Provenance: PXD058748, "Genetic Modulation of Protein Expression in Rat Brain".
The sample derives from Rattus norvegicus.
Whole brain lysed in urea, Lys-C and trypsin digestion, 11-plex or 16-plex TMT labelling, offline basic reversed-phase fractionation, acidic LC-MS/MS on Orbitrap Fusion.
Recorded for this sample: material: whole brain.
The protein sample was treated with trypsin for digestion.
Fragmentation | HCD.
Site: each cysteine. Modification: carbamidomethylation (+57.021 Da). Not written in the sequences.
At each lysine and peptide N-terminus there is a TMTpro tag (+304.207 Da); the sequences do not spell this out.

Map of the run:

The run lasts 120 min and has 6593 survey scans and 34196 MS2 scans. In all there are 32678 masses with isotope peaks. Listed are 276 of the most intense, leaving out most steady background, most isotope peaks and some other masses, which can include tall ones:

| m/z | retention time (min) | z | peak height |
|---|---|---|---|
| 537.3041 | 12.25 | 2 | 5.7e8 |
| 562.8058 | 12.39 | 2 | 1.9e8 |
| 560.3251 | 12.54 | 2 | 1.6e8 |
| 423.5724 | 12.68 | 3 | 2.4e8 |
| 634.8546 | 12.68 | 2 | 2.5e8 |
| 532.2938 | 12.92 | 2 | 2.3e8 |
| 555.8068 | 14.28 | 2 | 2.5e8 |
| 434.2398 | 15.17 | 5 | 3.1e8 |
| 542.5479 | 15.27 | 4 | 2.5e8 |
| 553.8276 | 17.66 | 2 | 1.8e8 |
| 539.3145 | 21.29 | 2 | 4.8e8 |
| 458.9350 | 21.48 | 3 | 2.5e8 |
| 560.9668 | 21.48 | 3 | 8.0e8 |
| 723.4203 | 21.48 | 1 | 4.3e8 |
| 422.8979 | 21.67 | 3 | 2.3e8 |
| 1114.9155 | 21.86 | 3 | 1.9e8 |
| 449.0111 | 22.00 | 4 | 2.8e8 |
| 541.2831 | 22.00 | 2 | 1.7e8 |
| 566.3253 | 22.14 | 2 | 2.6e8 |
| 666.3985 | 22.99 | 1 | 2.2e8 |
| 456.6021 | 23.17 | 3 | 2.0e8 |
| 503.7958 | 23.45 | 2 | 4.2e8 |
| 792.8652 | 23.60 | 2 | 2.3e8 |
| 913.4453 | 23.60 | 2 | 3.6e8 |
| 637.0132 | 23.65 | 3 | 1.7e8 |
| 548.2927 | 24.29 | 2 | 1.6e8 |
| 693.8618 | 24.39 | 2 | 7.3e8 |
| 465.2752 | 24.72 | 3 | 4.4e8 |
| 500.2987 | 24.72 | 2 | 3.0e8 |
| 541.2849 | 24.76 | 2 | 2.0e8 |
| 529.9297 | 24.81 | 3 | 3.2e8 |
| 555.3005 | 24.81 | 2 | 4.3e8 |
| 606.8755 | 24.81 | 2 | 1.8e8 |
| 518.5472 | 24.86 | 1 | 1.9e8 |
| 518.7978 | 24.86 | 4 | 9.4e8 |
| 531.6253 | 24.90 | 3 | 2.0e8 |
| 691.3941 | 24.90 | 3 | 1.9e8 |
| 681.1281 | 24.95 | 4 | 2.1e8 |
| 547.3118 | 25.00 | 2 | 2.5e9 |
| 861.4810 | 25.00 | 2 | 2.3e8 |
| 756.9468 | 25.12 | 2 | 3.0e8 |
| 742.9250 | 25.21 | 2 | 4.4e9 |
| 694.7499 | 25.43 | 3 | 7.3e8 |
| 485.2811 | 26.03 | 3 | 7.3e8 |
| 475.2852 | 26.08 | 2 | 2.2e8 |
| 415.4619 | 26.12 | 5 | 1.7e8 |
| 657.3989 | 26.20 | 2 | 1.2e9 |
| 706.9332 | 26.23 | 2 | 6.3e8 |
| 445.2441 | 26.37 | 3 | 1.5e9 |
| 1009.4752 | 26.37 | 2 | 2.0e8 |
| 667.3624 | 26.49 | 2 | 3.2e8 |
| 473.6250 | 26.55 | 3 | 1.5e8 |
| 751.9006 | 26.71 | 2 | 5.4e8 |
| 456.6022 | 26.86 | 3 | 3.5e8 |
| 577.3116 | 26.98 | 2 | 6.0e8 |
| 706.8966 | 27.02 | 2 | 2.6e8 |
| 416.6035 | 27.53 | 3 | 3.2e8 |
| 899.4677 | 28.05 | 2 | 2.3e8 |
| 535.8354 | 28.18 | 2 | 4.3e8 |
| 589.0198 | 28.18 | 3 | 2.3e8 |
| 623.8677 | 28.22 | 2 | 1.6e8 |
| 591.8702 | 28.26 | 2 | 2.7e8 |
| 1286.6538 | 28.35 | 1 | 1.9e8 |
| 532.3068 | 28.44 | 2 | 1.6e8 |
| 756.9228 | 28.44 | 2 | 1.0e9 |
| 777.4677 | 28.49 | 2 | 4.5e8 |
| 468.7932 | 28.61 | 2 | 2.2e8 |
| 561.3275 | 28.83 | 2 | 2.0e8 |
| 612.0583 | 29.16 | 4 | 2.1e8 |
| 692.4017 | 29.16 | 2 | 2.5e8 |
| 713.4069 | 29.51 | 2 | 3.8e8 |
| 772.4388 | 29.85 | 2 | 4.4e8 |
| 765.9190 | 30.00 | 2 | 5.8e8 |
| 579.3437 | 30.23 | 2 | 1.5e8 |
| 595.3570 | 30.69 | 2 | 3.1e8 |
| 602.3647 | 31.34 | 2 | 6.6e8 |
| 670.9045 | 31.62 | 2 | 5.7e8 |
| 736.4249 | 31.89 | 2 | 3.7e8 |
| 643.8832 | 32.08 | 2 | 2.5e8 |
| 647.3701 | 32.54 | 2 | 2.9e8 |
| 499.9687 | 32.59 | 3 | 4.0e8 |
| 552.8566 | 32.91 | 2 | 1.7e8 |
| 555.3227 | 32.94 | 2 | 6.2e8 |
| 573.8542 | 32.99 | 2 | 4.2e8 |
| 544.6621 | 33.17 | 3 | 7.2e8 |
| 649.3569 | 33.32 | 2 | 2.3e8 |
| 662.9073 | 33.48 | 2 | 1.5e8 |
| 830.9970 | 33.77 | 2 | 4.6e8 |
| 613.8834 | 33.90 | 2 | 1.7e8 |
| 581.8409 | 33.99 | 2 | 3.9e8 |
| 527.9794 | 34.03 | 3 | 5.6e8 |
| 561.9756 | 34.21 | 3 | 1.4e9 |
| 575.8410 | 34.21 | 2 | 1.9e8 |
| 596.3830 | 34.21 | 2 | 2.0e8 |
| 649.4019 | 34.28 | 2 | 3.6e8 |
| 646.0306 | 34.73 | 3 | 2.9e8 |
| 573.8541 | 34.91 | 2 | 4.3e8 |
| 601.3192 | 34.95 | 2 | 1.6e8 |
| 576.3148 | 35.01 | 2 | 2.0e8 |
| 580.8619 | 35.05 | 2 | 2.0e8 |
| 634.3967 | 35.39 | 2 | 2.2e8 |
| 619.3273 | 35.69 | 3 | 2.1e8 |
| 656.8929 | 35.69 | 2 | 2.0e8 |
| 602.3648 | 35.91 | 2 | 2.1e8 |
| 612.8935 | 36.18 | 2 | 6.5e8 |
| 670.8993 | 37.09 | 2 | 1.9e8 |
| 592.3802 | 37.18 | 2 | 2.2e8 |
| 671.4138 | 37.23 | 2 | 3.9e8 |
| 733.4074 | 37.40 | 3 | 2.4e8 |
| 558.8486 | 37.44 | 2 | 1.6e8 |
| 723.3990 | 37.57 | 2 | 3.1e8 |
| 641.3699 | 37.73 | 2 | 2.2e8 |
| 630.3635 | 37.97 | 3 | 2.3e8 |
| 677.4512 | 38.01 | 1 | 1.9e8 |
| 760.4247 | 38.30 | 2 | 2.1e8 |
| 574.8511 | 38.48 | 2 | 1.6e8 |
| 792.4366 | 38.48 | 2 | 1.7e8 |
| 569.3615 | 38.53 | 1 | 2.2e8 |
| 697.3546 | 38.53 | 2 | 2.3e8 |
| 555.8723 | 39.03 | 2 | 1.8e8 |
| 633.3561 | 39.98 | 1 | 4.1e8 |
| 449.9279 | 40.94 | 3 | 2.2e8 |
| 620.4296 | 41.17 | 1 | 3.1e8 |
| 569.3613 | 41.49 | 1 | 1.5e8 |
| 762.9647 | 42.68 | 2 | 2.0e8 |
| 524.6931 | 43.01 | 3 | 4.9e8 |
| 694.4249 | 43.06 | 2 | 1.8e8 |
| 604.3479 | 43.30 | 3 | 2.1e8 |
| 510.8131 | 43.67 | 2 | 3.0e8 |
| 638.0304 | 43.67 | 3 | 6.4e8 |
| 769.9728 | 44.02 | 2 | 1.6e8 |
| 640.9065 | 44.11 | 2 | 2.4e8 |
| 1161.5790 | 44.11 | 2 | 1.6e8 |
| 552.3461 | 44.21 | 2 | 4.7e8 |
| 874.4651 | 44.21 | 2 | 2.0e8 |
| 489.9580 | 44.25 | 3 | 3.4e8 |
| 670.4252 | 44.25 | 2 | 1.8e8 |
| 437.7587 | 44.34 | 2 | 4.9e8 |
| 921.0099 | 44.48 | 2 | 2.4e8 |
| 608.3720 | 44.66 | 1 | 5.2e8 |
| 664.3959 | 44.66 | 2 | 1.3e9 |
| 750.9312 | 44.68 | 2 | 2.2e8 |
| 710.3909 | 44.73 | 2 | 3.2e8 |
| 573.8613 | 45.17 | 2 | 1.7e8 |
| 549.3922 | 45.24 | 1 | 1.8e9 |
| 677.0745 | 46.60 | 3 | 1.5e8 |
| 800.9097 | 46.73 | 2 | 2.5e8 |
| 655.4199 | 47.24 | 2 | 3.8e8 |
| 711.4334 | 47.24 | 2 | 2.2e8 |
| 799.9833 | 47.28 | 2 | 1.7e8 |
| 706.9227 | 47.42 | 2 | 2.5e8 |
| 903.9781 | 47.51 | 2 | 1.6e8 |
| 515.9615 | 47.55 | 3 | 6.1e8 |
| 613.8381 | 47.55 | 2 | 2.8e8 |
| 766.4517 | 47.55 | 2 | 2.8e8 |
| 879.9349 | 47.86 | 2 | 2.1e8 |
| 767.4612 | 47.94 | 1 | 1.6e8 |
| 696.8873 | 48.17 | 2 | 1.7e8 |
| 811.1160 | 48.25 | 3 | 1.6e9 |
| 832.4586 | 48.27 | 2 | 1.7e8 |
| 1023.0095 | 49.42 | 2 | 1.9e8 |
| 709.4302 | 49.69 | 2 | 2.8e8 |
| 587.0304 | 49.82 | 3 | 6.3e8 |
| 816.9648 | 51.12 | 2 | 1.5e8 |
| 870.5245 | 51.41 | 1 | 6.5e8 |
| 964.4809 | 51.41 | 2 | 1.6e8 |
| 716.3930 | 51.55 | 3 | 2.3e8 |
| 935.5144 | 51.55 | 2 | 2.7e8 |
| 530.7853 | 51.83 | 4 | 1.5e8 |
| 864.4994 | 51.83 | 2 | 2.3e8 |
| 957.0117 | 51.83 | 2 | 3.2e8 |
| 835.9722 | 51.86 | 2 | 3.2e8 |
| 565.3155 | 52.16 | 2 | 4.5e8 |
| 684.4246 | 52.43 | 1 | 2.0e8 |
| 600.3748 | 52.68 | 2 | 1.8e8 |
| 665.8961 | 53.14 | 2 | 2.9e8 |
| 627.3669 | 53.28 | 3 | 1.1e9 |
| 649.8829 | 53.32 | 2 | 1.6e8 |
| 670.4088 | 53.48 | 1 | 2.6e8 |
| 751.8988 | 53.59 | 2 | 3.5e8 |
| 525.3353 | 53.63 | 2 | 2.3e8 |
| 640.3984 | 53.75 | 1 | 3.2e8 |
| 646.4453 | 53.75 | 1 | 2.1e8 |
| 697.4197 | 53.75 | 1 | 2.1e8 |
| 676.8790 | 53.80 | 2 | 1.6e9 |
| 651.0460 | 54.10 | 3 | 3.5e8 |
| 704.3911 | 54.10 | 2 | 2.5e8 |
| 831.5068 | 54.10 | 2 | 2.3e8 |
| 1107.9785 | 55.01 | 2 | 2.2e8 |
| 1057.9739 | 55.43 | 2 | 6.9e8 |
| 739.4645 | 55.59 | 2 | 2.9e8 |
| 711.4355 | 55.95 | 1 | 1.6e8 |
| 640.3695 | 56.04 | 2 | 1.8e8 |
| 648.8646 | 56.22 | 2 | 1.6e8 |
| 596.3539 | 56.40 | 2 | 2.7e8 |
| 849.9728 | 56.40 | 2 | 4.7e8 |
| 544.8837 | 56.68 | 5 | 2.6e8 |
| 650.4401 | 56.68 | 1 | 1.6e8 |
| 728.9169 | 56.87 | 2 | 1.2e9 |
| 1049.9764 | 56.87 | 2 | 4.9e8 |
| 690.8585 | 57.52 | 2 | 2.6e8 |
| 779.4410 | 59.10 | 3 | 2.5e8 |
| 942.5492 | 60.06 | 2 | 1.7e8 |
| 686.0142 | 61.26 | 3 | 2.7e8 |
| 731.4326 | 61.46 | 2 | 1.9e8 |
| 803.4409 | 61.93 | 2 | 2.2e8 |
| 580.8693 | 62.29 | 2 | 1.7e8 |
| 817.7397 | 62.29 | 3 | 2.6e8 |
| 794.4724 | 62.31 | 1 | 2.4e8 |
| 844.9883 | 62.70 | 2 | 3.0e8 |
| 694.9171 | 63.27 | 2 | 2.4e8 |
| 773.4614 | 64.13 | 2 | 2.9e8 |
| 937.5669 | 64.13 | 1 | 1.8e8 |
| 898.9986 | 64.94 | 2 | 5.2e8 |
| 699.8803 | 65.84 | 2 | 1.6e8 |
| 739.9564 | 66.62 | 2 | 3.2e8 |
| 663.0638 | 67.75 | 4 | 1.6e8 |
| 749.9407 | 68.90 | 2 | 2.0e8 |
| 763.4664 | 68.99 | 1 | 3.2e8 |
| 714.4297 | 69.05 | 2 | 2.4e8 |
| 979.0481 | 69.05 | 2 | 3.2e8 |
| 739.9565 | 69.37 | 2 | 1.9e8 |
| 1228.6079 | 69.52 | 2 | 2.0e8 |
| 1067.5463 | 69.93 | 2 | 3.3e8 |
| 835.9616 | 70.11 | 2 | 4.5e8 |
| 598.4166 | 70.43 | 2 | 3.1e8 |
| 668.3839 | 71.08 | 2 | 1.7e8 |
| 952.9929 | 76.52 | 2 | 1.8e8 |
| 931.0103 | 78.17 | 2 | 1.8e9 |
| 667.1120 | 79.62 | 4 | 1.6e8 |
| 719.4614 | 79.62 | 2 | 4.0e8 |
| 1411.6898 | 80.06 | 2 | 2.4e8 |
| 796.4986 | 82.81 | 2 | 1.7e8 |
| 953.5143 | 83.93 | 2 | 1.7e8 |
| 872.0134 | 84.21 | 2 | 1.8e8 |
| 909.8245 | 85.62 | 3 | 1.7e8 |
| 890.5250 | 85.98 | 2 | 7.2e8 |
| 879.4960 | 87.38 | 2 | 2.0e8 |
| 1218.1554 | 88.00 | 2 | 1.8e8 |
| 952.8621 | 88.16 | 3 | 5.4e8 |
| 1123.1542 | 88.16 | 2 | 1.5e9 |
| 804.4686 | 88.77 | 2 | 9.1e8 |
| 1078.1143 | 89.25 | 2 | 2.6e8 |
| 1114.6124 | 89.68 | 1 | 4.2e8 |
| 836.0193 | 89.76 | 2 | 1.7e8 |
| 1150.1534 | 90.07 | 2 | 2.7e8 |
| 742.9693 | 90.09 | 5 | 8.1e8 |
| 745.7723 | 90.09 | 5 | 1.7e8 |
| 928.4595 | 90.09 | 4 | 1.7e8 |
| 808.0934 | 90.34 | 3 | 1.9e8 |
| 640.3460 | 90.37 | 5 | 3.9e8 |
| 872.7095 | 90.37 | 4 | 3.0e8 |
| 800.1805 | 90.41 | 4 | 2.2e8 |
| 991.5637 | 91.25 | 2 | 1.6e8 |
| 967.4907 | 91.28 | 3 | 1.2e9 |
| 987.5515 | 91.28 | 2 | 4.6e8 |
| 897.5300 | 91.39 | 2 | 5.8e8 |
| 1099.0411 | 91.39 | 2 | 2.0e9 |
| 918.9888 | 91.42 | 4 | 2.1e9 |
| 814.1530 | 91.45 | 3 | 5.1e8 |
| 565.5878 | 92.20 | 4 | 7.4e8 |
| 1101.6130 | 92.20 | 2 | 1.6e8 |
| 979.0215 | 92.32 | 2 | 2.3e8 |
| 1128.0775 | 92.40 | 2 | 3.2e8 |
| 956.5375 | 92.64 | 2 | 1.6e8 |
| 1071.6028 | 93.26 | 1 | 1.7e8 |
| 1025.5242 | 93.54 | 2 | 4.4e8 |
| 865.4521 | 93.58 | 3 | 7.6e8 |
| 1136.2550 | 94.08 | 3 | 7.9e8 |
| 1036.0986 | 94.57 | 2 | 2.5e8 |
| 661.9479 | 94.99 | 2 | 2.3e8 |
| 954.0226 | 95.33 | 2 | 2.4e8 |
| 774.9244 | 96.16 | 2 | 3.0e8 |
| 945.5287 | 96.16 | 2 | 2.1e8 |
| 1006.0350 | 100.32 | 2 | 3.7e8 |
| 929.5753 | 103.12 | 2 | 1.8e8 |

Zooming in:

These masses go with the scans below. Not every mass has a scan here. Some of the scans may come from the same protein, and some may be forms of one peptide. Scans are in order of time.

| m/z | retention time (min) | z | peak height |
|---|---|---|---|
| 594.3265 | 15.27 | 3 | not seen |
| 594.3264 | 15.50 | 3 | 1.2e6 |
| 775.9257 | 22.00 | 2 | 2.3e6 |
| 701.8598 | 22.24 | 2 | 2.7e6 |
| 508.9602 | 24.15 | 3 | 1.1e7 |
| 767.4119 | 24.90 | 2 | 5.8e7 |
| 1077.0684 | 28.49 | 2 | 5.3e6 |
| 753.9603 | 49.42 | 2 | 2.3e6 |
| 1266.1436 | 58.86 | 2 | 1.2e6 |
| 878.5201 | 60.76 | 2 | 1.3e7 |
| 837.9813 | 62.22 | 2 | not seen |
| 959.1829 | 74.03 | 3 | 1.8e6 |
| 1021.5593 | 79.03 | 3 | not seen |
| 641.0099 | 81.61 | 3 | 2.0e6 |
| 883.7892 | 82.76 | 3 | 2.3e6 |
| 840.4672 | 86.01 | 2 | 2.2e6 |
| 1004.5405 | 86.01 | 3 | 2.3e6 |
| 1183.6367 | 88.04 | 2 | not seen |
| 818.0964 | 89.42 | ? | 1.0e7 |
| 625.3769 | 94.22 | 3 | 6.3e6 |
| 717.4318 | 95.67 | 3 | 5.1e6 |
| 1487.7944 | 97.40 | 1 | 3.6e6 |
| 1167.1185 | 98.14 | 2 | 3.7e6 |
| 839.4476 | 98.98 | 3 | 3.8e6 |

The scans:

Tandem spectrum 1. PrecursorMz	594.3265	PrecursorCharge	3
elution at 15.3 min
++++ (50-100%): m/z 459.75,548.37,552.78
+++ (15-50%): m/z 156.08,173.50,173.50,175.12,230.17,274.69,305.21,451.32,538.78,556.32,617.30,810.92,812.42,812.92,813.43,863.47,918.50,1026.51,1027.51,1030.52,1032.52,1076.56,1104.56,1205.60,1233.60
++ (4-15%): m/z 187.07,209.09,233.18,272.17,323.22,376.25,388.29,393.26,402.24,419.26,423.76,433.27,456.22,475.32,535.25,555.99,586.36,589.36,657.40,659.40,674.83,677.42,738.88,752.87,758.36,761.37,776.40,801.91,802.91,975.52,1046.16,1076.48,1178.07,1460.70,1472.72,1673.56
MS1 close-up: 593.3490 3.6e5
Assigned peaks:
| m/z | ion |
|---|---|
| 451.32 | y(1) |
| 548.37 | y(2) |
| 274.69 | y(2)^2 |
| 677.42 | y(3) |
| 863.47 | y(5) |
| 402.24 | b(5)^2 |
| 918.50 | b(6) |
| 459.75 | b(6)^2 |
| 975.52 | b(7) |
| 1104.56 | b(8) |
| 552.78 | b(8)^2 |
| 1233.60 | b(9) |
| 617.30 | b(9)^2 |
| 659.40 | y(3)-H2O |
| 586.36 | b(3)-NH3 |
| 657.40 | b(4)-NH3 |
| 1076.56 | a(8) |
| 1205.60 | a(9) |
| 305.21 | intact tag |
Peptide: RAAAEDGEEPK (confident, 99%)

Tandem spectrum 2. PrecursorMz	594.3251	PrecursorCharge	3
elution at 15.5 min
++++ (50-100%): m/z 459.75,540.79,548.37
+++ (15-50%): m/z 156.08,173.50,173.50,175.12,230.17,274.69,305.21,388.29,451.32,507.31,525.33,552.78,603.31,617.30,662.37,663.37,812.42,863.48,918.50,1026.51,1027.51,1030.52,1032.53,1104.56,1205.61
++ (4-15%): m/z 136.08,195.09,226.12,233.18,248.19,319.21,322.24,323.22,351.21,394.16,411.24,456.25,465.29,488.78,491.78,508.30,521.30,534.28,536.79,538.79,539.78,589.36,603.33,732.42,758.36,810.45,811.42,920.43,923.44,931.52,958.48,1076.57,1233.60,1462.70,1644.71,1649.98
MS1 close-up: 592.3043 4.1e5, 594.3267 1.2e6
The same precursor as scan 1 and at about the same time. Recurring here: scan 1's b(8), b(8)^2, b(9), b(9)^2, y(1), y(2), y(2)^2 and y(5).
Assigned peaks:
| m/z | ion |
|---|---|
| 451.32 | y(1) |
| 548.37 | y(2) |
| 274.69 | y(2)^2 |
| 863.48 | y(5) |
| 918.50 | b(6) |
| 459.75 | b(6)^2 |
| 1104.56 | b(8) |
| 552.78 | b(8)^2 |
| 1233.60 | b(9) |
| 617.30 | b(9)^2 |
| 958.48 | b(7)-NH3 |
| 1076.57 | a(8) |
| 1205.61 | a(9) |
| 305.21 | intact tag |
Peptide: RAAAEDGEEPK (likely, 80%)

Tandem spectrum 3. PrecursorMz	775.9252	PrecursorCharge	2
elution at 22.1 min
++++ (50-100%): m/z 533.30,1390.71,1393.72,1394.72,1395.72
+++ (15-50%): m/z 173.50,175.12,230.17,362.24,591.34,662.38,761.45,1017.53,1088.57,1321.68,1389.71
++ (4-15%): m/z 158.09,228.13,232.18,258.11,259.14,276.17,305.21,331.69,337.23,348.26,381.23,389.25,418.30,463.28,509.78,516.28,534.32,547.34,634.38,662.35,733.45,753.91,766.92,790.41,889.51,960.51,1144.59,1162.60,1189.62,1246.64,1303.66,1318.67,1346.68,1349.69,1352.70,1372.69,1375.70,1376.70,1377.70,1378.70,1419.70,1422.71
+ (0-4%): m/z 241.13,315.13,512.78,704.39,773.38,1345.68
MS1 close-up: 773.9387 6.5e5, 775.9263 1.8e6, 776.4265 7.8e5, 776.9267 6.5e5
Assigned peaks:
| m/z | ion |
|---|---|
| 175.12 | y(1) |
| 276.17 | y(2) |
| 389.25 | y(3) |
| 533.30 | y(5) |
| 662.35 | y(6) |
| 790.41 | y(7) |
| 960.51 | y(9) |
| 1017.53 | y(10) |
| 1088.57 | y(11) |
| 1189.62 | y(12) |
| 362.24 | b(1) |
| 463.28 | b(2) |
| 534.32 | b(3) |
| 591.34 | b(4) |
| 662.38 | b(5) |
| 761.45 | b(6) |
| 889.51 | b(7) |
| 1162.60 | b(10) |
| 158.09 | y(1)-NH3 |
| 259.14 | y(2)-NH3 |
| 516.28 | y(5)-NH3 |
| 773.38 | y(7)-NH3 |
| 1144.59 | b(10)-H2O |
| 634.38 | a(5) |
| 733.45 | a(6) |
| 766.92 | parent-H2O^2 |
| 228.13 | internal GAV |
| 315.13 | internal QEG |
| 305.21 | intact tag |
Peptide: GTAGAVQEGSITR (confident, 99%)

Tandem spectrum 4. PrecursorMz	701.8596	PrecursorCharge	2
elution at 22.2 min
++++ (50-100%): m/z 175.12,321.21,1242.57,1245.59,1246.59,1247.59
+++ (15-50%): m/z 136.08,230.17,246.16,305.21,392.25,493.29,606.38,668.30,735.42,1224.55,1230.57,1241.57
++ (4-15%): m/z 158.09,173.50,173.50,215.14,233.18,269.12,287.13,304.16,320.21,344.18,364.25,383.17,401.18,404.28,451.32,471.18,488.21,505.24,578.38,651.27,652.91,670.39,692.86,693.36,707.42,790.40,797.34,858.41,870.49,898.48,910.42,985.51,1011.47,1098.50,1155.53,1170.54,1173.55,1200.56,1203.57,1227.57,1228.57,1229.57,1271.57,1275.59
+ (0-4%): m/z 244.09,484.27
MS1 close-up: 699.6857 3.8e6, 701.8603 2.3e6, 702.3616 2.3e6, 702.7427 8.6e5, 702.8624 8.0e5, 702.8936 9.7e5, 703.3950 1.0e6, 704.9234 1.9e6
Assigned peaks:
| m/z | ion |
|---|---|
| 175.12 | y(1) |
| 304.16 | y(2) |
| 505.24 | y(4) |
| 668.30 | y(5) |
| 797.34 | y(6) |
| 910.42 | y(7) |
| 1011.47 | y(8) |
| 392.25 | b(1) |
| 493.29 | b(2) |
| 606.38 | b(3) |
| 735.42 | b(4) |
| 898.48 | b(5) |
| 985.51 | b(6) |
| 158.09 | y(1)-NH3 |
| 287.13 | y(2)-NH3 |
| 401.18 | y(3)-NH3 |
| 488.21 | y(4)-NH3 |
| 651.27 | y(5)-NH3 |
| 364.25 | a(1) |
| 578.38 | a(3) |
| 707.42 | a(4) |
| 870.49 | a(5) |
| 692.86 | parent-H2O^2 |
| 344.18 | internal TLE |
| 136.08 | imm Y |
| 305.21 | intact tag |
| 693.36 | parent-H2O^2+i |
Peptide: STLEYSNER (confident, 99%)

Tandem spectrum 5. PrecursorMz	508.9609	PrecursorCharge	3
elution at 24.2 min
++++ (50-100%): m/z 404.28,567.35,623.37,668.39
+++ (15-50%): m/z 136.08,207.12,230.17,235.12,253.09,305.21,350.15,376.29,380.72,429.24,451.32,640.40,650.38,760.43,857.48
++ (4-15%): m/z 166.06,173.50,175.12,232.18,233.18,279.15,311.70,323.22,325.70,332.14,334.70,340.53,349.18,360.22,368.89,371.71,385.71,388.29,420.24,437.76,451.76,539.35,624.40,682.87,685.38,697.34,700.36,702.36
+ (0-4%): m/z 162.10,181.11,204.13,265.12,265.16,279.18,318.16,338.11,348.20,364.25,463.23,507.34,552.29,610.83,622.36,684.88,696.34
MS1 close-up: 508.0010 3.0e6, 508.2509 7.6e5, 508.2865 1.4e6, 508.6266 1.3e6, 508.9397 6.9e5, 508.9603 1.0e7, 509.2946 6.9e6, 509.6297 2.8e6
Assigned peaks:
| m/z | ion |
|---|---|
| 451.32 | y(1) |
| 623.37 | y(3) |
| 760.43 | y(4) |
| 380.72 | y(4)^2 |
| 857.48 | y(5) |
| 429.24 | y(5)^2 |
| 404.28 | b(1) |
| 567.35 | b(2) |
| 668.39 | b(3) |
| 451.76 | b(5)^2 |
| 371.71 | y(4)-H2O^2 |
| 420.24 | y(5)-H2O^2 |
| 552.29 | y(7)-H2O^2 |
| 650.38 | b(3)-H2O |
| 376.29 | a(1) |
| 539.35 | a(2) |
| 640.40 | a(3) |
| 207.12 | internal PH-CO |
| 235.12 | internal PH |
| 253.09 | internal HD |
| 265.12 | internal YT |
| 350.15 | internal PHD |
| 136.08 | imm Y |
| 305.21 | intact tag |
Peptide: VYTPHDGK (confident, 99%)

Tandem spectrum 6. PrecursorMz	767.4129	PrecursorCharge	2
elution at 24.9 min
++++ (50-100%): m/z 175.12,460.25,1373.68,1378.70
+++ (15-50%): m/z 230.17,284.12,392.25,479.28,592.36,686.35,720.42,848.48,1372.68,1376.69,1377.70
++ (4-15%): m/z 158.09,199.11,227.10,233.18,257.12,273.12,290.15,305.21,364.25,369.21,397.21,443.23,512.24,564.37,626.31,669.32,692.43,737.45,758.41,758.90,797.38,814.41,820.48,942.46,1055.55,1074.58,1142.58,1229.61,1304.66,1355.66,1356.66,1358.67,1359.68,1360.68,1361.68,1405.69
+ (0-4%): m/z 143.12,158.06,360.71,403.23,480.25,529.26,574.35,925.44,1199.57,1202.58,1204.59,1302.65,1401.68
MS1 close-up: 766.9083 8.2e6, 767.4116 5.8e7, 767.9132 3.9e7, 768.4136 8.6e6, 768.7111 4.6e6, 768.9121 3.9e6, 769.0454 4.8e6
Assigned peaks:
| m/z | ion |
|---|---|
| 175.12 | y(1) |
| 290.15 | y(2) |
| 403.23 | y(3) |
| 460.25 | y(4) |
| 686.35 | y(6) |
| 814.41 | y(7) |
| 942.46 | y(8) |
| 1055.55 | y(9) |
| 1142.58 | y(10) |
| 392.25 | b(1) |
| 479.28 | b(2) |
| 592.36 | b(3) |
| 720.42 | b(4) |
| 848.48 | b(5) |
| 1074.58 | b(7) |
| 158.09 | y(1)-NH3 |
| 273.12 | y(2)-NH3 |
| 443.23 | y(4)-NH3 |
| 669.32 | y(6)-NH3 |
| 797.38 | y(7)-NH3 |
| 925.44 | y(8)-NH3 |
| 574.35 | b(3)-H2O |
| 364.25 | a(1) |
| 564.37 | a(3) |
| 692.43 | a(4) |
| 820.48 | a(5) |
| 758.41 | parent-H2O^2 |
| 758.90 | parent-NH3^2 |
| 199.11 | internal PE-CO |
| 227.10 | internal PE |
| 257.12 | internal QQ |
| 284.12 | internal PEG |
| 397.21 | internal PEGI |
| 512.24 | internal PEGID |
| 305.21 | intact tag |
Peptide: SSLQQPEGIDR (confident, 99%)

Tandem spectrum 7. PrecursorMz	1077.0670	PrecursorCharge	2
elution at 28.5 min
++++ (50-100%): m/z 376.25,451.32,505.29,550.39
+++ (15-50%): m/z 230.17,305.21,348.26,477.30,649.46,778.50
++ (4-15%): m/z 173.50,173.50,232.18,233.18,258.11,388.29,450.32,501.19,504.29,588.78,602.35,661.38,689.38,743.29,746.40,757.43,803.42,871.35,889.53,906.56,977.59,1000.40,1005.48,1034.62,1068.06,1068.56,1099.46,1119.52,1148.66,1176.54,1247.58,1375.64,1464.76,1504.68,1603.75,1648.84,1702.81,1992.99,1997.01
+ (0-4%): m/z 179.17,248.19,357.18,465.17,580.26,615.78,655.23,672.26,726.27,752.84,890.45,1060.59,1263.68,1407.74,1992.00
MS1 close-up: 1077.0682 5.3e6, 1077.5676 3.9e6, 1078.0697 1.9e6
Assigned peaks:
| m/z | ion |
|---|---|
| 451.32 | y(1) |
| 550.39 | y(2) |
| 649.46 | y(3) |
| 778.50 | y(4) |
| 906.56 | y(5) |
| 977.59 | y(6) |
| 1034.62 | y(7) |
| 1148.66 | y(8) |
| 1263.68 | y(9) |
| 1407.74 | y(11) |
| 1464.76 | y(12) |
| 1648.84 | y(14) |
| 376.25 | b(1) |
| 505.29 | b(2) |
| 602.35 | b(3) |
| 689.38 | b(4) |
| 746.40 | b(5) |
| 803.42 | b(6) |
| 890.45 | b(7) |
| 1005.48 | b(8) |
| 1119.52 | b(9) |
| 1176.54 | b(10) |
| 1247.58 | b(11) |
| 1375.64 | b(12) |
| 1504.68 | b(13) |
| 1603.75 | b(14) |
| 1702.81 | b(15) |
| 889.53 | y(5)-NH3 |
| 348.26 | a(1) |
| 477.30 | a(2) |
| 661.38 | a(4) |
| 1068.06 | parent-H2O^2 |
| 1068.56 | parent-NH3^2 |
| 258.11 | internal QE |
| 357.18 | internal QEV |
| 501.19 | internal PSGGSD |
| 305.21 | intact tag |
Peptide: AEPSGGSDNGAQEVVK (confident, 99%)

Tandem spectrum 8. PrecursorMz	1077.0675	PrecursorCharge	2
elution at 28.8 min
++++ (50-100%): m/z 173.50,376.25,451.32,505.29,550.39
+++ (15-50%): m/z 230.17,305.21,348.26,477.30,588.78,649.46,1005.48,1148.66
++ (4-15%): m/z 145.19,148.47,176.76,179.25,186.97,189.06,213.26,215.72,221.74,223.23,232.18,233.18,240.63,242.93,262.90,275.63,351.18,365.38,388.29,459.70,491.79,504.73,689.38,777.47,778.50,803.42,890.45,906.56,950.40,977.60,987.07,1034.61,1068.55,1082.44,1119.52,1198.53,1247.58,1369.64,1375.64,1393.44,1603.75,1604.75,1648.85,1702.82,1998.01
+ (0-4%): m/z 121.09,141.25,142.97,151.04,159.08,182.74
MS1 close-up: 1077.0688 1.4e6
The same precursor as scan 7 and at about the same time. The peaks in common include scan 7's y(2), y(3), y(4), y(5), y(6), y(7), y(8) and y(14).
Assigned peaks:
| m/z | ion |
|---|---|
| 451.32 | y(1) |
| 550.39 | y(2) |
| 649.46 | y(3) |
| 778.50 | y(4) |
| 906.56 | y(5) |
| 977.60 | y(6) |
| 1034.61 | y(7) |
| 1148.66 | y(8) |
| 1648.85 | y(14) |
| 376.25 | b(1) |
| 505.29 | b(2) |
| 689.38 | b(4) |
| 803.42 | b(6) |
| 890.45 | b(7) |
| 1005.48 | b(8) |
| 1119.52 | b(9) |
| 1247.58 | b(11) |
| 1375.64 | b(12) |
| 1603.75 | b(14) |
| 1702.82 | b(15) |
| 348.26 | a(1) |
| 477.30 | a(2) |
| 1068.55 | parent-NH3^2 |
| 305.21 | intact tag |
| 1604.75 | b(14)+i |
Peptide: AEPSGGSDNGAQEVVK (confident, 99%)

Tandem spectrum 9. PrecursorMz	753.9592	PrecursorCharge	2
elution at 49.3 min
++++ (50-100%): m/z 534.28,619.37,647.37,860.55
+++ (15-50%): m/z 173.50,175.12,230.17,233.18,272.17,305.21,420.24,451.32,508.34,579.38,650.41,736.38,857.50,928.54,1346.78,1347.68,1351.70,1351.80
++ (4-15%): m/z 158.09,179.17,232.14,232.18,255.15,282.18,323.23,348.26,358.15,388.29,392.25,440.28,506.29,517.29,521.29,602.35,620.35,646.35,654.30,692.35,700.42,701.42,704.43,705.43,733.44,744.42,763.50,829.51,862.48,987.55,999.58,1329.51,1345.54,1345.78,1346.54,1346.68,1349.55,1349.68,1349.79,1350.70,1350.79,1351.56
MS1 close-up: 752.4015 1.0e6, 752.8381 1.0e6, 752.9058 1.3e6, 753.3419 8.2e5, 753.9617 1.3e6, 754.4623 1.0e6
Assigned peaks:
| m/z | ion |
|---|---|
| 451.32 | y(1) |
| 508.34 | y(2) |
| 579.38 | y(3) |
| 650.41 | y(4) |
| 763.50 | y(5) |
| 860.55 | y(6) |
| 420.24 | b(1) |
| 534.28 | b(2) |
| 647.37 | b(3) |
| 744.42 | b(4) |
| 857.50 | b(5) |
| 928.54 | b(6) |
| 999.58 | b(7) |
| 392.25 | a(1) |
| 506.29 | a(2) |
| 619.37 | a(3) |
| 829.51 | a(5) |
| 282.18 | internal PLA |
| 305.21 | intact tag |
Peptide: DNIPLAAGK (confident, 99%)

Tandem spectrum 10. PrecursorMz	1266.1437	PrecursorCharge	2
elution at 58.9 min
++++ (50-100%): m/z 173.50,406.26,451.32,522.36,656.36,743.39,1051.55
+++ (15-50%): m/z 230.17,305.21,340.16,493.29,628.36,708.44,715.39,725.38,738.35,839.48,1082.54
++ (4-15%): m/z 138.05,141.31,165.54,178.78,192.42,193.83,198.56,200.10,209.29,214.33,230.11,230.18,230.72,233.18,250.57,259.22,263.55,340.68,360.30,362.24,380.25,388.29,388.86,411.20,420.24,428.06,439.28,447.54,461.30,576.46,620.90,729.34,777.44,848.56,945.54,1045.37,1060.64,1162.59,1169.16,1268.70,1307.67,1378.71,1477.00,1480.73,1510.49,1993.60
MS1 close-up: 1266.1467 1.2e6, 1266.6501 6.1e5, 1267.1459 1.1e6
Assigned peaks:
| m/z | ion |
|---|---|
| 451.32 | y(1) |
| 522.36 | y(2) |
| 708.44 | y(3) |
| 839.48 | y(4) |
| 1051.55 | y(6) |
| 1307.67 | y(9) |
| 1378.71 | y(10) |
| 725.38 | y(11)^2 |
| 406.26 | b(1) |
| 493.29 | b(2) |
| 656.36 | b(3) |
| 743.39 | b(4) |
| 1082.54 | b(8) |
| 1480.73 | b(13) |
| 1162.59 | y(7)-NH3 |
| 628.36 | a(3) |
| 715.39 | a(4) |
| 200.10 | internal QA |
| 340.16 | internal PGGQ |
| 411.20 | internal PGGQA |
| 305.21 | intact tag |
Peptide: TSYSPGGQAAGAQPDMWAK (confident, 99%)

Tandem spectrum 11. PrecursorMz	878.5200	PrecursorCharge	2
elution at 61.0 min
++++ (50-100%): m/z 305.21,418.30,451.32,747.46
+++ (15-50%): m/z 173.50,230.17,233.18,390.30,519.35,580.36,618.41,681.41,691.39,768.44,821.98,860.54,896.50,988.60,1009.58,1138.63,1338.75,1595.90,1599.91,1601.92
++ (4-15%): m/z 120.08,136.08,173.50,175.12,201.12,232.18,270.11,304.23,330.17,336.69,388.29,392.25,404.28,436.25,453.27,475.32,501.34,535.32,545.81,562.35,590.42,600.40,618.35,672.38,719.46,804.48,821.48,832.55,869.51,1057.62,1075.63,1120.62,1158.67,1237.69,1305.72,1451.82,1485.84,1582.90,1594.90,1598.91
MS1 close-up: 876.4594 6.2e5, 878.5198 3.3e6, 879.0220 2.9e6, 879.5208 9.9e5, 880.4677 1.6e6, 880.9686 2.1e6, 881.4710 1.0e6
Assigned peaks:
| m/z | ion |
|---|---|
| 451.32 | y(1) |
| 580.36 | y(2) |
| 681.41 | y(3) |
| 768.44 | y(4) |
| 896.50 | y(5) |
| 1009.58 | y(6) |
| 1138.63 | y(7) |
| 1237.69 | y(8) |
| 1338.75 | y(9) |
| 418.30 | b(1) |
| 519.35 | b(2) |
| 618.41 | b(3) |
| 747.46 | b(4) |
| 860.54 | b(5) |
| 988.60 | b(6) |
| 1075.63 | b(7) |
| 1305.72 | b(9) |
| 562.35 | y(2)-H2O |
| 1120.62 | y(7)-H2O |
| 501.34 | b(2)-H2O |
| 600.40 | b(3)-H2O |
| 1057.62 | b(7)-H2O |
| 1158.67 | b(8)-H2O |
| 390.30 | a(1) |
| 590.42 | a(3) |
| 719.46 | a(4) |
| 832.55 | a(5) |
| 869.51 | parent-H2O^2 |
| 201.12 | internal TV |
| 330.17 | internal TVE |
| 305.21 | intact tag |
Peptide: ITVELQSTEK (confident, 99%)

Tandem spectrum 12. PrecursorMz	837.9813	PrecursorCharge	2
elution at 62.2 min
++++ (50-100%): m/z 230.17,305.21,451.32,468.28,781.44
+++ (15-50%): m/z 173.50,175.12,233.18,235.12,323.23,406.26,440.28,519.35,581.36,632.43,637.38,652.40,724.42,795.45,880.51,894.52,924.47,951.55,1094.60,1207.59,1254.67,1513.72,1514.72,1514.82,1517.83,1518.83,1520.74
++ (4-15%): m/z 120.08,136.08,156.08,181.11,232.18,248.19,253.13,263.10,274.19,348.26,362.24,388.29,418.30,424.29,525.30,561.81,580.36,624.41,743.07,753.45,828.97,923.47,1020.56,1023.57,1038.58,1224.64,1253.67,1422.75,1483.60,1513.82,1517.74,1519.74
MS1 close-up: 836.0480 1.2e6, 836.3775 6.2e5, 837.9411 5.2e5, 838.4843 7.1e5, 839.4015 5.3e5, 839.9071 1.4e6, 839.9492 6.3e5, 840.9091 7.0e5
Assigned peaks:
| m/z | ion |
|---|---|
| 451.32 | y(1) |
| 580.36 | y(2) |
| 637.38 | y(3) |
| 724.42 | y(4) |
| 795.45 | y(5) |
| 894.52 | y(6) |
| 1023.57 | y(7) |
| 1094.60 | y(8) |
| 468.28 | b(1) |
| 581.36 | b(2) |
| 652.40 | b(3) |
| 781.44 | b(4) |
| 880.51 | b(5) |
| 951.55 | b(6) |
| 1038.58 | b(7) |
| 1224.64 | b(9) |
| 1020.56 | b(7)-H2O |
| 440.28 | a(1) |
| 624.41 | a(3) |
| 753.45 | a(4) |
| 828.97 | parent-H2O^2 |
| 136.08 | imm Y |
| 305.21 | intact tag |
Peptide: YLAEVASGEK (confident, 99%)

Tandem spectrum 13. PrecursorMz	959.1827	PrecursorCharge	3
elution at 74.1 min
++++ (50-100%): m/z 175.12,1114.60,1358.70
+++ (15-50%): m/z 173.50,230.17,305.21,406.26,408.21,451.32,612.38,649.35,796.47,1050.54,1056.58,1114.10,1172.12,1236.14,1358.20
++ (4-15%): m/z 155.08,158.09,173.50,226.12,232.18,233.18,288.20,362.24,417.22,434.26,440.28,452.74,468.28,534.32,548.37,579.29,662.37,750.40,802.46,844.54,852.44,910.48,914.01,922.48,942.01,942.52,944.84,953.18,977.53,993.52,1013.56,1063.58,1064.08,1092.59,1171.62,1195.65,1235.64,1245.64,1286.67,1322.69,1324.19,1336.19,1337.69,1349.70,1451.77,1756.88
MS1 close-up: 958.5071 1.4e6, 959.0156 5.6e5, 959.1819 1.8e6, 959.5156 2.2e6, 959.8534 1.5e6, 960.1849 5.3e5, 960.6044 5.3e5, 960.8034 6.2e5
Assigned peaks:
| m/z | ion |
|---|---|
| 175.12 | y(1) |
| 288.20 | y(2) |
| 612.38 | y(6) |
| 796.47 | y(8) |
| 1056.58 | y(10) |
| 942.01 | y(17)^2 |
| 977.53 | y(18)^2 |
| 1063.58 | y(20)^2 |
| 1114.10 | y(21)^2 |
| 1171.62 | y(22)^2 |
| 1235.64 | y(24)^2 |
| 406.26 | b(1) |
| 534.32 | b(3) |
| 649.35 | b(4) |
| 750.40 | b(5) |
| 922.48 | b(7) |
| 993.52 | b(8) |
| 1050.54 | b(9) |
| 910.48 | b(15)^2 |
| 158.09 | y(1)-NH3 |
| 1195.65 | y(11)-NH3 |
| 662.37 | y(12)-NH3^2 |
| 1451.77 | y(13)-NH3 |
| 1172.12 | b(20)-H2O^2 |
| 1236.14 | b(22)-H2O^2 |
| 953.18 | parent-H2O^3 |
| 155.08 | internal GP |
| 226.12 | internal AGP |
| 305.21 | intact tag |
| 942.52 | y(17)^2+i |
| 1064.08 | y(20)^2+i |
| 1114.60 | y(21)^2+i |
Peptide: TGADTTAAGPLFQQRPYPSPGAVLR (confident, 99%)

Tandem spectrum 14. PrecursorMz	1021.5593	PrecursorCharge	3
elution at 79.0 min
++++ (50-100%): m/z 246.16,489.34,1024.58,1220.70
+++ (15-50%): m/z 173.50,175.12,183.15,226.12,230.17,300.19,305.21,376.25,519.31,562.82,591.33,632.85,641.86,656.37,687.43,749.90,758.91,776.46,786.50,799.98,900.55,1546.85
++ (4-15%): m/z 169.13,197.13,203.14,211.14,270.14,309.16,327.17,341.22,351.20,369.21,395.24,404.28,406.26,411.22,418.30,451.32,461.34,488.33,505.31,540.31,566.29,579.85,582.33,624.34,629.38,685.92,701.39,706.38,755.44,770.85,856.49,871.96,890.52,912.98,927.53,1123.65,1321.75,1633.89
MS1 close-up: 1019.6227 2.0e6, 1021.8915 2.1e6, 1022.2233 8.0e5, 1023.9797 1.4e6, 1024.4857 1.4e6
Assigned peaks:
| m/z | ion |
|---|---|
| 175.12 | y(1) |
| 246.16 | y(2) |
| 656.37 | y(6) |
| 755.44 | y(7) |
| 856.49 | y(8) |
| 927.53 | y(9) |
| 1024.58 | y(10) |
| 1123.65 | y(11) |
| 1220.70 | y(12) |
| 1321.75 | y(13) |
| 1546.85 | y(15) |
| 1633.89 | y(16) |
| 376.25 | b(1) |
| 489.34 | b(2) |
| 687.43 | b(4) |
| 786.50 | b(5) |
| 900.55 | b(6) |
| 519.31 | b(7)^2 |
| 562.82 | b(8)^2 |
| 591.33 | b(9)^2 |
| 641.86 | b(10)^2 |
| 758.91 | b(12)^2 |
| 582.33 | b(9)-H2O^2 |
| 632.85 | b(10)-H2O^2 |
| 706.38 | b(11)-H2O^2 |
| 749.90 | b(12)-H2O^2 |
| 912.98 | b(15)-H2O^2 |
| 461.34 | a(2) |
| 169.13 | internal PV-CO |
| 183.15 | internal IP-CO |
| 197.13 | internal PV |
| 211.14 | internal IP |
| 226.12 | internal PQ |
| 270.14 | internal PAT |
| 309.16 | internal PQT-H2O |
| 327.17 | internal PQT |
| 369.21 | internal VPAT |
| 411.22 | internal PVVD |
| 305.21 | intact tag |
Peptide: AIPTVNHSGTFSPQTPVPATVPVVDAR (confident, 99%)

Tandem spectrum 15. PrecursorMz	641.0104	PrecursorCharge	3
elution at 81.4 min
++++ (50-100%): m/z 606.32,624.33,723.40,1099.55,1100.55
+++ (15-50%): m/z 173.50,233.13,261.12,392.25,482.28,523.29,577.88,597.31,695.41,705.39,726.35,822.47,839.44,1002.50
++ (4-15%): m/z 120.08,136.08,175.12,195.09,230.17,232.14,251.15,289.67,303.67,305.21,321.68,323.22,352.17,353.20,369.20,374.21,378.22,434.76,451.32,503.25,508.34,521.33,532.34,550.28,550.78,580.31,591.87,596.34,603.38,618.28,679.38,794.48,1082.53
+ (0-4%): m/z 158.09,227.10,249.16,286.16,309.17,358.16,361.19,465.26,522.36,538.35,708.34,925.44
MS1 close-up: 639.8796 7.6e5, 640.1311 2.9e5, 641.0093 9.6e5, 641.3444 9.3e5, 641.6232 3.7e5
Assigned peaks:
| m/z | ion |
|---|---|
| 175.12 | y(1) |
| 232.14 | y(2) |
| 369.20 | y(3) |
| 482.28 | y(4) |
| 597.31 | y(5) |
| 726.35 | y(6) |
| 839.44 | y(7) |
| 1002.50 | y(8) |
| 1099.55 | y(9) |
| 550.28 | y(9)^2 |
| 392.25 | b(1) |
| 523.29 | b(2) |
| 624.33 | b(3) |
| 723.40 | b(4) |
| 822.47 | b(5) |
| 158.09 | y(1)-NH3 |
| 352.17 | y(3)-NH3 |
| 465.26 | y(4)-NH3 |
| 708.34 | y(6)-H2O |
| 1082.53 | y(9)-NH3 |
| 606.32 | b(3)-H2O |
| 705.39 | b(4)-H2O |
| 596.34 | a(3) |
| 695.41 | a(4) |
| 794.48 | a(5) |
| 195.09 | internal HG |
| 233.13 | internal PY-CO |
| 251.15 | internal LH |
| 261.12 | internal PY |
| 358.16 | internal LED |
| 374.21 | internal PYL |
| 503.25 | internal PYLE |
| 618.28 | internal PYLED |
| 136.08 | imm Y |
| 305.21 | intact tag |
| 550.78 | y(9)^2+i |
| 1100.55 | y(9)+i |
Peptide: SMTVVPYLEDLHGR (confident, 99%)

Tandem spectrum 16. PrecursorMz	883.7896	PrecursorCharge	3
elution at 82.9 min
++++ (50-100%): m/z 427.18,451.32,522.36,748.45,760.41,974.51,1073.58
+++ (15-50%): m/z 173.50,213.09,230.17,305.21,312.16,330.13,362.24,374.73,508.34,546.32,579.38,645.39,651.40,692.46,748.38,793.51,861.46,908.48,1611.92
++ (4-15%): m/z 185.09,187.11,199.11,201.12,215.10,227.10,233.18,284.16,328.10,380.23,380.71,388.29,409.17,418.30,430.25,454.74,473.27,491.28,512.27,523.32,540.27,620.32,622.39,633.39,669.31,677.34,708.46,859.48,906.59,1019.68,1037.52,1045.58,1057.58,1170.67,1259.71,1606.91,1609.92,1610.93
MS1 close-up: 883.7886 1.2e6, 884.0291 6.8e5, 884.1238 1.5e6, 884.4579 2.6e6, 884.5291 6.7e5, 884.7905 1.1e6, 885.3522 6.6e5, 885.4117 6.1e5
Assigned peaks:
| m/z | ion |
|---|---|
| 451.32 | y(1) |
| 522.36 | y(2) |
| 651.40 | y(3) |
| 748.45 | y(4) |
| 374.73 | y(4)^2 |
| 908.48 | y(5) |
| 454.74 | y(5)^2 |
| 1037.52 | y(6) |
| 362.24 | b(1) |
| 546.32 | b(3) |
| 645.39 | b(4) |
| 760.41 | b(5) |
| 859.48 | b(6) |
| 974.51 | b(7) |
| 1073.58 | b(8) |
| 633.39 | y(3)-H2O |
| 1045.58 | a(8) |
| 185.09 | internal PS |
| 187.11 | internal SV |
| 199.11 | internal PE-CO |
| 213.09 | internal PD |
| 215.10 | internal VD |
| 227.10 | internal PE |
| 284.16 | internal PSV |
| 312.16 | internal DVP |
| 330.13 | internal DVD |
| 427.18 | internal DVPD |
| 540.27 | internal PDVDL |
| 669.31 | internal PDVDLE |
| 305.21 | intact tag |
Peptide: GPSVDVDVPDVDLECPEAK (confident, 99%)

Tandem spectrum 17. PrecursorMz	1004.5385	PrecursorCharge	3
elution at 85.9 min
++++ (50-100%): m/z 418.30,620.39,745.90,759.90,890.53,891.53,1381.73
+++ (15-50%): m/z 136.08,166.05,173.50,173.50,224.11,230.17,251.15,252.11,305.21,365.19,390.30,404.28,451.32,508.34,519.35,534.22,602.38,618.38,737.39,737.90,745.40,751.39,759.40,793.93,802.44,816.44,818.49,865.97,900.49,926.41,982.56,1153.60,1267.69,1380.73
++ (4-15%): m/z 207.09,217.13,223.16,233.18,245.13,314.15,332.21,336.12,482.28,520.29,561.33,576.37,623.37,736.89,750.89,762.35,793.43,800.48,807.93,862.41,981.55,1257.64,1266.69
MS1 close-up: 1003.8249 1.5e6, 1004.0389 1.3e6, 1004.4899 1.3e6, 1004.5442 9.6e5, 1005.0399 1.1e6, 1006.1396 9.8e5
Assigned peaks:
| m/z | ion |
|---|---|
| 1381.73 | y(13) |
| 816.44 | y(15)^2 |
| 418.30 | b(1) |
| 519.35 | b(2) |
| 620.39 | b(3) |
| 818.49 | b(5) |
| 981.55 | b(6) |
| 1153.60 | b(8) |
| 1266.69 | b(9) |
| 1380.73 | b(10) |
| 759.40 | b(11)^2 |
| 807.93 | y(15)-NH3^2 |
| 602.38 | b(3)-H2O |
| 800.48 | b(5)-H2O |
| 750.89 | b(11)-NH3^2 |
| 390.30 | a(1) |
| 336.12 | internal YGD |
| 365.19 | internal LNH |
| 534.22 | internal PTYGD |
| 136.08 | imm Y |
| 305.21 | intact tag |
| 751.39 | b(11)-NH3^2+i |
Peptide: LTTPTYGDLNHLVSLTM[+15.9949]SGITTSLR (probable, 90%)

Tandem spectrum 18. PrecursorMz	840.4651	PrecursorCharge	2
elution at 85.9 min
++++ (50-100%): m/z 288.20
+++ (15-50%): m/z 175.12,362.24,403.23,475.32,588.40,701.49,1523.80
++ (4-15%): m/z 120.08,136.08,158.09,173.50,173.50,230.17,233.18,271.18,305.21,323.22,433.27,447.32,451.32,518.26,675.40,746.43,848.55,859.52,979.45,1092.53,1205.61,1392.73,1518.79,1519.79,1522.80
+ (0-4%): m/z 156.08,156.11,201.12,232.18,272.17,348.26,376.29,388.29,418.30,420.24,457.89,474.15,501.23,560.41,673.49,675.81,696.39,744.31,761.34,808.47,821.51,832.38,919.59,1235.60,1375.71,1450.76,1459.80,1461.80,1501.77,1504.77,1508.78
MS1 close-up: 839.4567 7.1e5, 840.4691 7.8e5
Assigned peaks:
| m/z | ion |
|---|---|
| 175.12 | y(1) |
| 288.20 | y(2) |
| 403.23 | y(3) |
| 518.26 | y(4) |
| 761.34 | y(6) |
| 832.38 | y(7) |
| 979.45 | y(8) |
| 1092.53 | y(9) |
| 1205.61 | y(10) |
| 362.24 | b(1) |
| 475.32 | b(2) |
| 588.40 | b(3) |
| 701.49 | b(4) |
| 848.55 | b(5) |
| 919.59 | b(6) |
| 1392.73 | b(10) |
| 158.09 | y(1)-NH3 |
| 271.18 | y(2)-NH3 |
| 501.23 | y(4)-NH3 |
| 744.31 | y(6)-NH3 |
| 1375.71 | b(10)-NH3 |
| 447.32 | a(2) |
| 560.41 | a(3) |
| 673.49 | a(4) |
| 474.15 | internal NEDD |
| 120.08 | imm F |
| 305.21 | intact tag |
Peptide: GIIIFANEDDIR (confident, 99%)

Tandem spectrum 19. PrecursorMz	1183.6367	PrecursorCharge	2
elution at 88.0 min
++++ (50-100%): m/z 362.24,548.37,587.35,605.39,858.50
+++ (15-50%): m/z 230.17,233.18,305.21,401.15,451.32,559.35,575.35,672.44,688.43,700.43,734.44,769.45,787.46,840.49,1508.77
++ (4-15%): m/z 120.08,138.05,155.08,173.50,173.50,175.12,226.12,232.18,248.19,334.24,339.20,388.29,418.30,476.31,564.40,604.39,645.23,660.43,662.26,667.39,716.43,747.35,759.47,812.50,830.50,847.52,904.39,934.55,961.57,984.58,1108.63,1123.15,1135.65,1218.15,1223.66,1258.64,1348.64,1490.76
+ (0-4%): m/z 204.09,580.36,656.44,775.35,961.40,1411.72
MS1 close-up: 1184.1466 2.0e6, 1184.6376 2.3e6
Assigned peaks:
| m/z | ion |
|---|---|
| 451.32 | y(1) |
| 548.37 | y(2) |
| 605.39 | y(3) |
| 734.44 | y(4) |
| 847.52 | y(5) |
| 961.57 | y(6) |
| 1108.63 | y(7) |
| 1223.66 | y(8) |
| 1411.72 | y(10) |
| 1508.77 | y(11) |
| 362.24 | b(1) |
| 587.35 | b(3) |
| 700.43 | b(4) |
| 787.46 | b(5) |
| 858.50 | b(6) |
| 1258.64 | b(10) |
| 716.43 | y(4)-H2O |
| 1490.76 | y(11)-H2O |
| 769.45 | b(5)-H2O |
| 840.49 | b(6)-H2O |
| 334.24 | a(1) |
| 559.35 | a(3) |
| 672.44 | a(4) |
| 759.47 | a(5) |
| 830.50 | a(6) |
| 155.08 | internal PG |
| 226.12 | internal PQ |
| 339.20 | internal PQI |
| 401.15 | internal PGMD |
| 662.26 | internal PGMDFN |
| 120.08 | imm F |
| 305.21 | intact tag |
Peptide: GPQISAPGMDFNLEGPK (confident, 99%)

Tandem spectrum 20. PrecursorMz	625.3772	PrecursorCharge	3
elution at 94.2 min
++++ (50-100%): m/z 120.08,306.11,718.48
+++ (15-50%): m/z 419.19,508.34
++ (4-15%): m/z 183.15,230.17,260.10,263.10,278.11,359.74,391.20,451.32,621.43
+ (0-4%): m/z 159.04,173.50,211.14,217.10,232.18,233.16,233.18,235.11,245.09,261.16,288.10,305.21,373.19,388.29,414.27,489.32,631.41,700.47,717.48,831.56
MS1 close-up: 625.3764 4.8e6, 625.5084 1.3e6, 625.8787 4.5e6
Assigned peaks:
| m/z | ion |
|---|---|
| 451.32 | y(1) |
| 621.43 | y(3) |
| 718.48 | y(4) |
| 359.74 | y(4)^2 |
| 831.56 | y(5) |
| 700.47 | y(4)-H2O |
| 183.15 | internal LP-CO |
| 211.14 | internal LP |
| 233.16 | internal LF-CO |
| 261.16 | internal LF |
| 120.08 | imm F |
| 305.21 | intact tag |
Peptide: YLFLSDLPGIK (likely, 75%)

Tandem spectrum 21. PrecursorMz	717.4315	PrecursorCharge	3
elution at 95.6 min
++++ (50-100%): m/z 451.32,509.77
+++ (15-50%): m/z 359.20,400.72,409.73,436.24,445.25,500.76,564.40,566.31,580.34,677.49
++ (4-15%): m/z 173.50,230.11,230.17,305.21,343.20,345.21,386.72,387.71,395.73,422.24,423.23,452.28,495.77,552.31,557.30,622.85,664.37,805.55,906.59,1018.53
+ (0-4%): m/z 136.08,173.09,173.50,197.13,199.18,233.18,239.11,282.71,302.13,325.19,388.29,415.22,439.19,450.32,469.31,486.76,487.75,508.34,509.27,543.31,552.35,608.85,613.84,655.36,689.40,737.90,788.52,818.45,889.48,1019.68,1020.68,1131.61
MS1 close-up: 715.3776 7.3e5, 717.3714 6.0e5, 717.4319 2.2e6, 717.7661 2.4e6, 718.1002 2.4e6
Assigned peaks:
| m/z | ion |
|---|---|
| 451.32 | y(1) |
| 564.40 | y(2) |
| 282.71 | y(2)^2 |
| 677.49 | y(3) |
| 805.55 | y(4) |
| 788.52 | y(4)-NH3 |
| 305.21 | intact tag |
Peptide: NLELLSEIEQLIK (probable, 85%)

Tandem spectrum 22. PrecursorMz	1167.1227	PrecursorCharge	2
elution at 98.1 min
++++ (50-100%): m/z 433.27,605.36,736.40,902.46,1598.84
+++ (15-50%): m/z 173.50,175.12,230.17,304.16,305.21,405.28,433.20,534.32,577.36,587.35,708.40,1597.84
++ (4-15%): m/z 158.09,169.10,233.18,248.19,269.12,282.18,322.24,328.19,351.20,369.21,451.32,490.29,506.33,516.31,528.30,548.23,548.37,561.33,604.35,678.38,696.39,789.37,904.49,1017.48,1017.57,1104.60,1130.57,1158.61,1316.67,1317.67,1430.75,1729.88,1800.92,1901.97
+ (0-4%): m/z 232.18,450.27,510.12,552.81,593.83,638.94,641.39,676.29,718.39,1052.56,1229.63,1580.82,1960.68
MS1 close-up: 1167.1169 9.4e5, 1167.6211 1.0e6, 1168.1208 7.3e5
Assigned peaks:
| m/z | ion |
|---|---|
| 175.12 | y(1) |
| 304.16 | y(2) |
| 433.20 | y(3) |
| 548.23 | y(4) |
| 676.29 | y(5) |
| 789.37 | y(6) |
| 902.46 | y(7) |
| 1017.48 | y(8) |
| 1130.57 | y(9) |
| 1229.63 | y(10) |
| 1316.67 | y(11) |
| 1597.84 | y(14) |
| 433.27 | b(1) |
| 534.32 | b(2) |
| 605.36 | b(3) |
| 736.40 | b(4) |
| 904.49 | b(6) |
| 1017.57 | b(7) |
| 1104.60 | b(8) |
| 158.09 | y(1)-NH3 |
| 1580.82 | y(14)-NH3 |
| 516.31 | b(2)-H2O |
| 587.35 | b(3)-H2O |
| 718.39 | b(4)-H2O |
| 405.28 | a(1) |
| 506.33 | a(2) |
| 577.36 | a(3) |
| 708.40 | a(4) |
| 1158.61 | parent-NH3^2 |
| 169.10 | internal PA |
| 282.18 | internal PAI |
| 328.19 | internal VLD |
| 369.21 | internal PAIS |
| 305.21 | intact tag |
| 1317.67 | y(11)+i |
Peptide: QTAMPAISVLDLLQDEER (confident, 99%)

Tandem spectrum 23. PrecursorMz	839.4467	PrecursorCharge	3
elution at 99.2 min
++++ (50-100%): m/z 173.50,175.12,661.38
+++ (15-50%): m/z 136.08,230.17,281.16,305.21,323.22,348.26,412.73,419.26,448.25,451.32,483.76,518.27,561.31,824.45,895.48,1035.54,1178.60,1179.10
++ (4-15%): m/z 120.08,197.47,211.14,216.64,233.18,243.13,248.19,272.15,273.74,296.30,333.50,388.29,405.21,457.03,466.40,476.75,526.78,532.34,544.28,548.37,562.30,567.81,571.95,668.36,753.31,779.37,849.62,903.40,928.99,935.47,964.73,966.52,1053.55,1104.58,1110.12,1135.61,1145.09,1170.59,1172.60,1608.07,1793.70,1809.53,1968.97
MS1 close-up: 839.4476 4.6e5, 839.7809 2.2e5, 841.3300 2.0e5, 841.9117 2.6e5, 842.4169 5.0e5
Assigned peaks:
| m/z | ion |
|---|---|
| 175.12 | y(1) |
| 216.64 | y(3)^2 |
| 561.31 | y(4) |
| 281.16 | y(4)^2 |
| 476.75 | y(7)^2 |
| 419.26 | b(1) |
| 532.34 | b(2) |
| 661.38 | b(3) |
| 824.45 | b(4) |
| 895.48 | b(5) |
| 966.52 | b(6) |
| 1053.55 | b(7) |
| 544.28 | y(4)-NH3 |
| 272.15 | y(4)-H2O^2 |
| 1104.58 | y(9)-H2O |
| 1035.54 | b(7)-H2O |
| 136.08 | imm Y |
| 305.21 | intact tag |
Peptide: NIEYAASVLEAVYIDETRR (confident, 99%)

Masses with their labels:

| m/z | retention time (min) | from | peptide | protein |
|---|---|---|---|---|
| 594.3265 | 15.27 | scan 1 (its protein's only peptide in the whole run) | RAAAEDGEEPK | Apex1 (rests on one peptide) |
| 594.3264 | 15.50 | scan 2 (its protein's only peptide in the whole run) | RAAAEDGEEPK (uncertain) | Apex1, if the peptide is right (rests on one peptide) |
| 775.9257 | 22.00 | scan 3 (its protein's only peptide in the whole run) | GTAGAVQEGSITR | Ncor1 (rests on one peptide) |
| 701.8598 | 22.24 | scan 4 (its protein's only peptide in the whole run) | STLEYSNER | Abcc8 (rests on one peptide) |
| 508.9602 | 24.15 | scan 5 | VYTPHDGK | Spectrin beta chain (A6HCB4) |
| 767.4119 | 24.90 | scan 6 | SSLQQPEGIDR | Pde1a |
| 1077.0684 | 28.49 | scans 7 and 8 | AEPSGGSDNGAQEVVK | Arfgef2 |
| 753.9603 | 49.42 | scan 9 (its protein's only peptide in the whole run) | DNIPLAAGK | Inpp5e (rests on one peptide) |
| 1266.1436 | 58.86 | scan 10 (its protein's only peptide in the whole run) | TSYSPGGQAAGAQPDMWAK | Prickle2 (rests on one peptide) |
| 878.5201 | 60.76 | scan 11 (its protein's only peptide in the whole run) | ITVELQSTEK | Inpp1 (rests on one peptide) |
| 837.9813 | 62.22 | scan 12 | YLAEVASGEK | Ywhah |
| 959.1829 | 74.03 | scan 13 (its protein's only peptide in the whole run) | TGADTTAAGPLFQQRPYPSPGAVLR | Pqbp1 (rests on one peptide) |
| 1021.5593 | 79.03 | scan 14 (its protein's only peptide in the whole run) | AIPTVNHSGTFSPQTPVPATVPVVDAR | Pkn2 (rests on one peptide) |
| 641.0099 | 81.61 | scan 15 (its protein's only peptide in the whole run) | SMTVVPYLEDLHGR | Stk11 (rests on one peptide) |
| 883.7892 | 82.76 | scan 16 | GPSVDVDVPDVDLECPEAK | Ahnak |
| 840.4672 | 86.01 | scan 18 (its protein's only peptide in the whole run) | GIIIFANEDDIR | Grm4 (or a close relative) (rests on one peptide) |
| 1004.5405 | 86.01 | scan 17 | LTTPTYGDLNHLVSLTM[+15.9949]SGITTSLR | a variant or close relative of Tubb2a |
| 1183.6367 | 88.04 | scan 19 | GPQISAPGMDFNLEGPK | Ahnak |
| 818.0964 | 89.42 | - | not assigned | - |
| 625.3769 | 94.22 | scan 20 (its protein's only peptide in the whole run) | YLFLSDLPGIK (uncertain) | Dmac2l, if the peptide is right (rests on one peptide) |
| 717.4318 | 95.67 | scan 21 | NLELLSEIEQLIK | Cdc42bpa |
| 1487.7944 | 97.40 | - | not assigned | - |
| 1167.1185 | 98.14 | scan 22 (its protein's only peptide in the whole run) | QTAMPAISVLDLLQDEER | Afadin (A6KS85) (rests on one peptide) |
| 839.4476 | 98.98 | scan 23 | NIEYAASVLEAVYIDETRR | Pde1a |

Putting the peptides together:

- Scans 6 and 23: 2 peptides of Phosphodiesterase (Pde1a, A0A8I5Y792). These scans cover residues 78-96 and 367-377 of its 565 residues.
- Scans 16 and 19: 2 peptides of AHNAK nucleoprotein (Ahnak, A0ABK0LFP9). These scans cover residues 2028-2046 and 5246-5262 of its 5678 residues.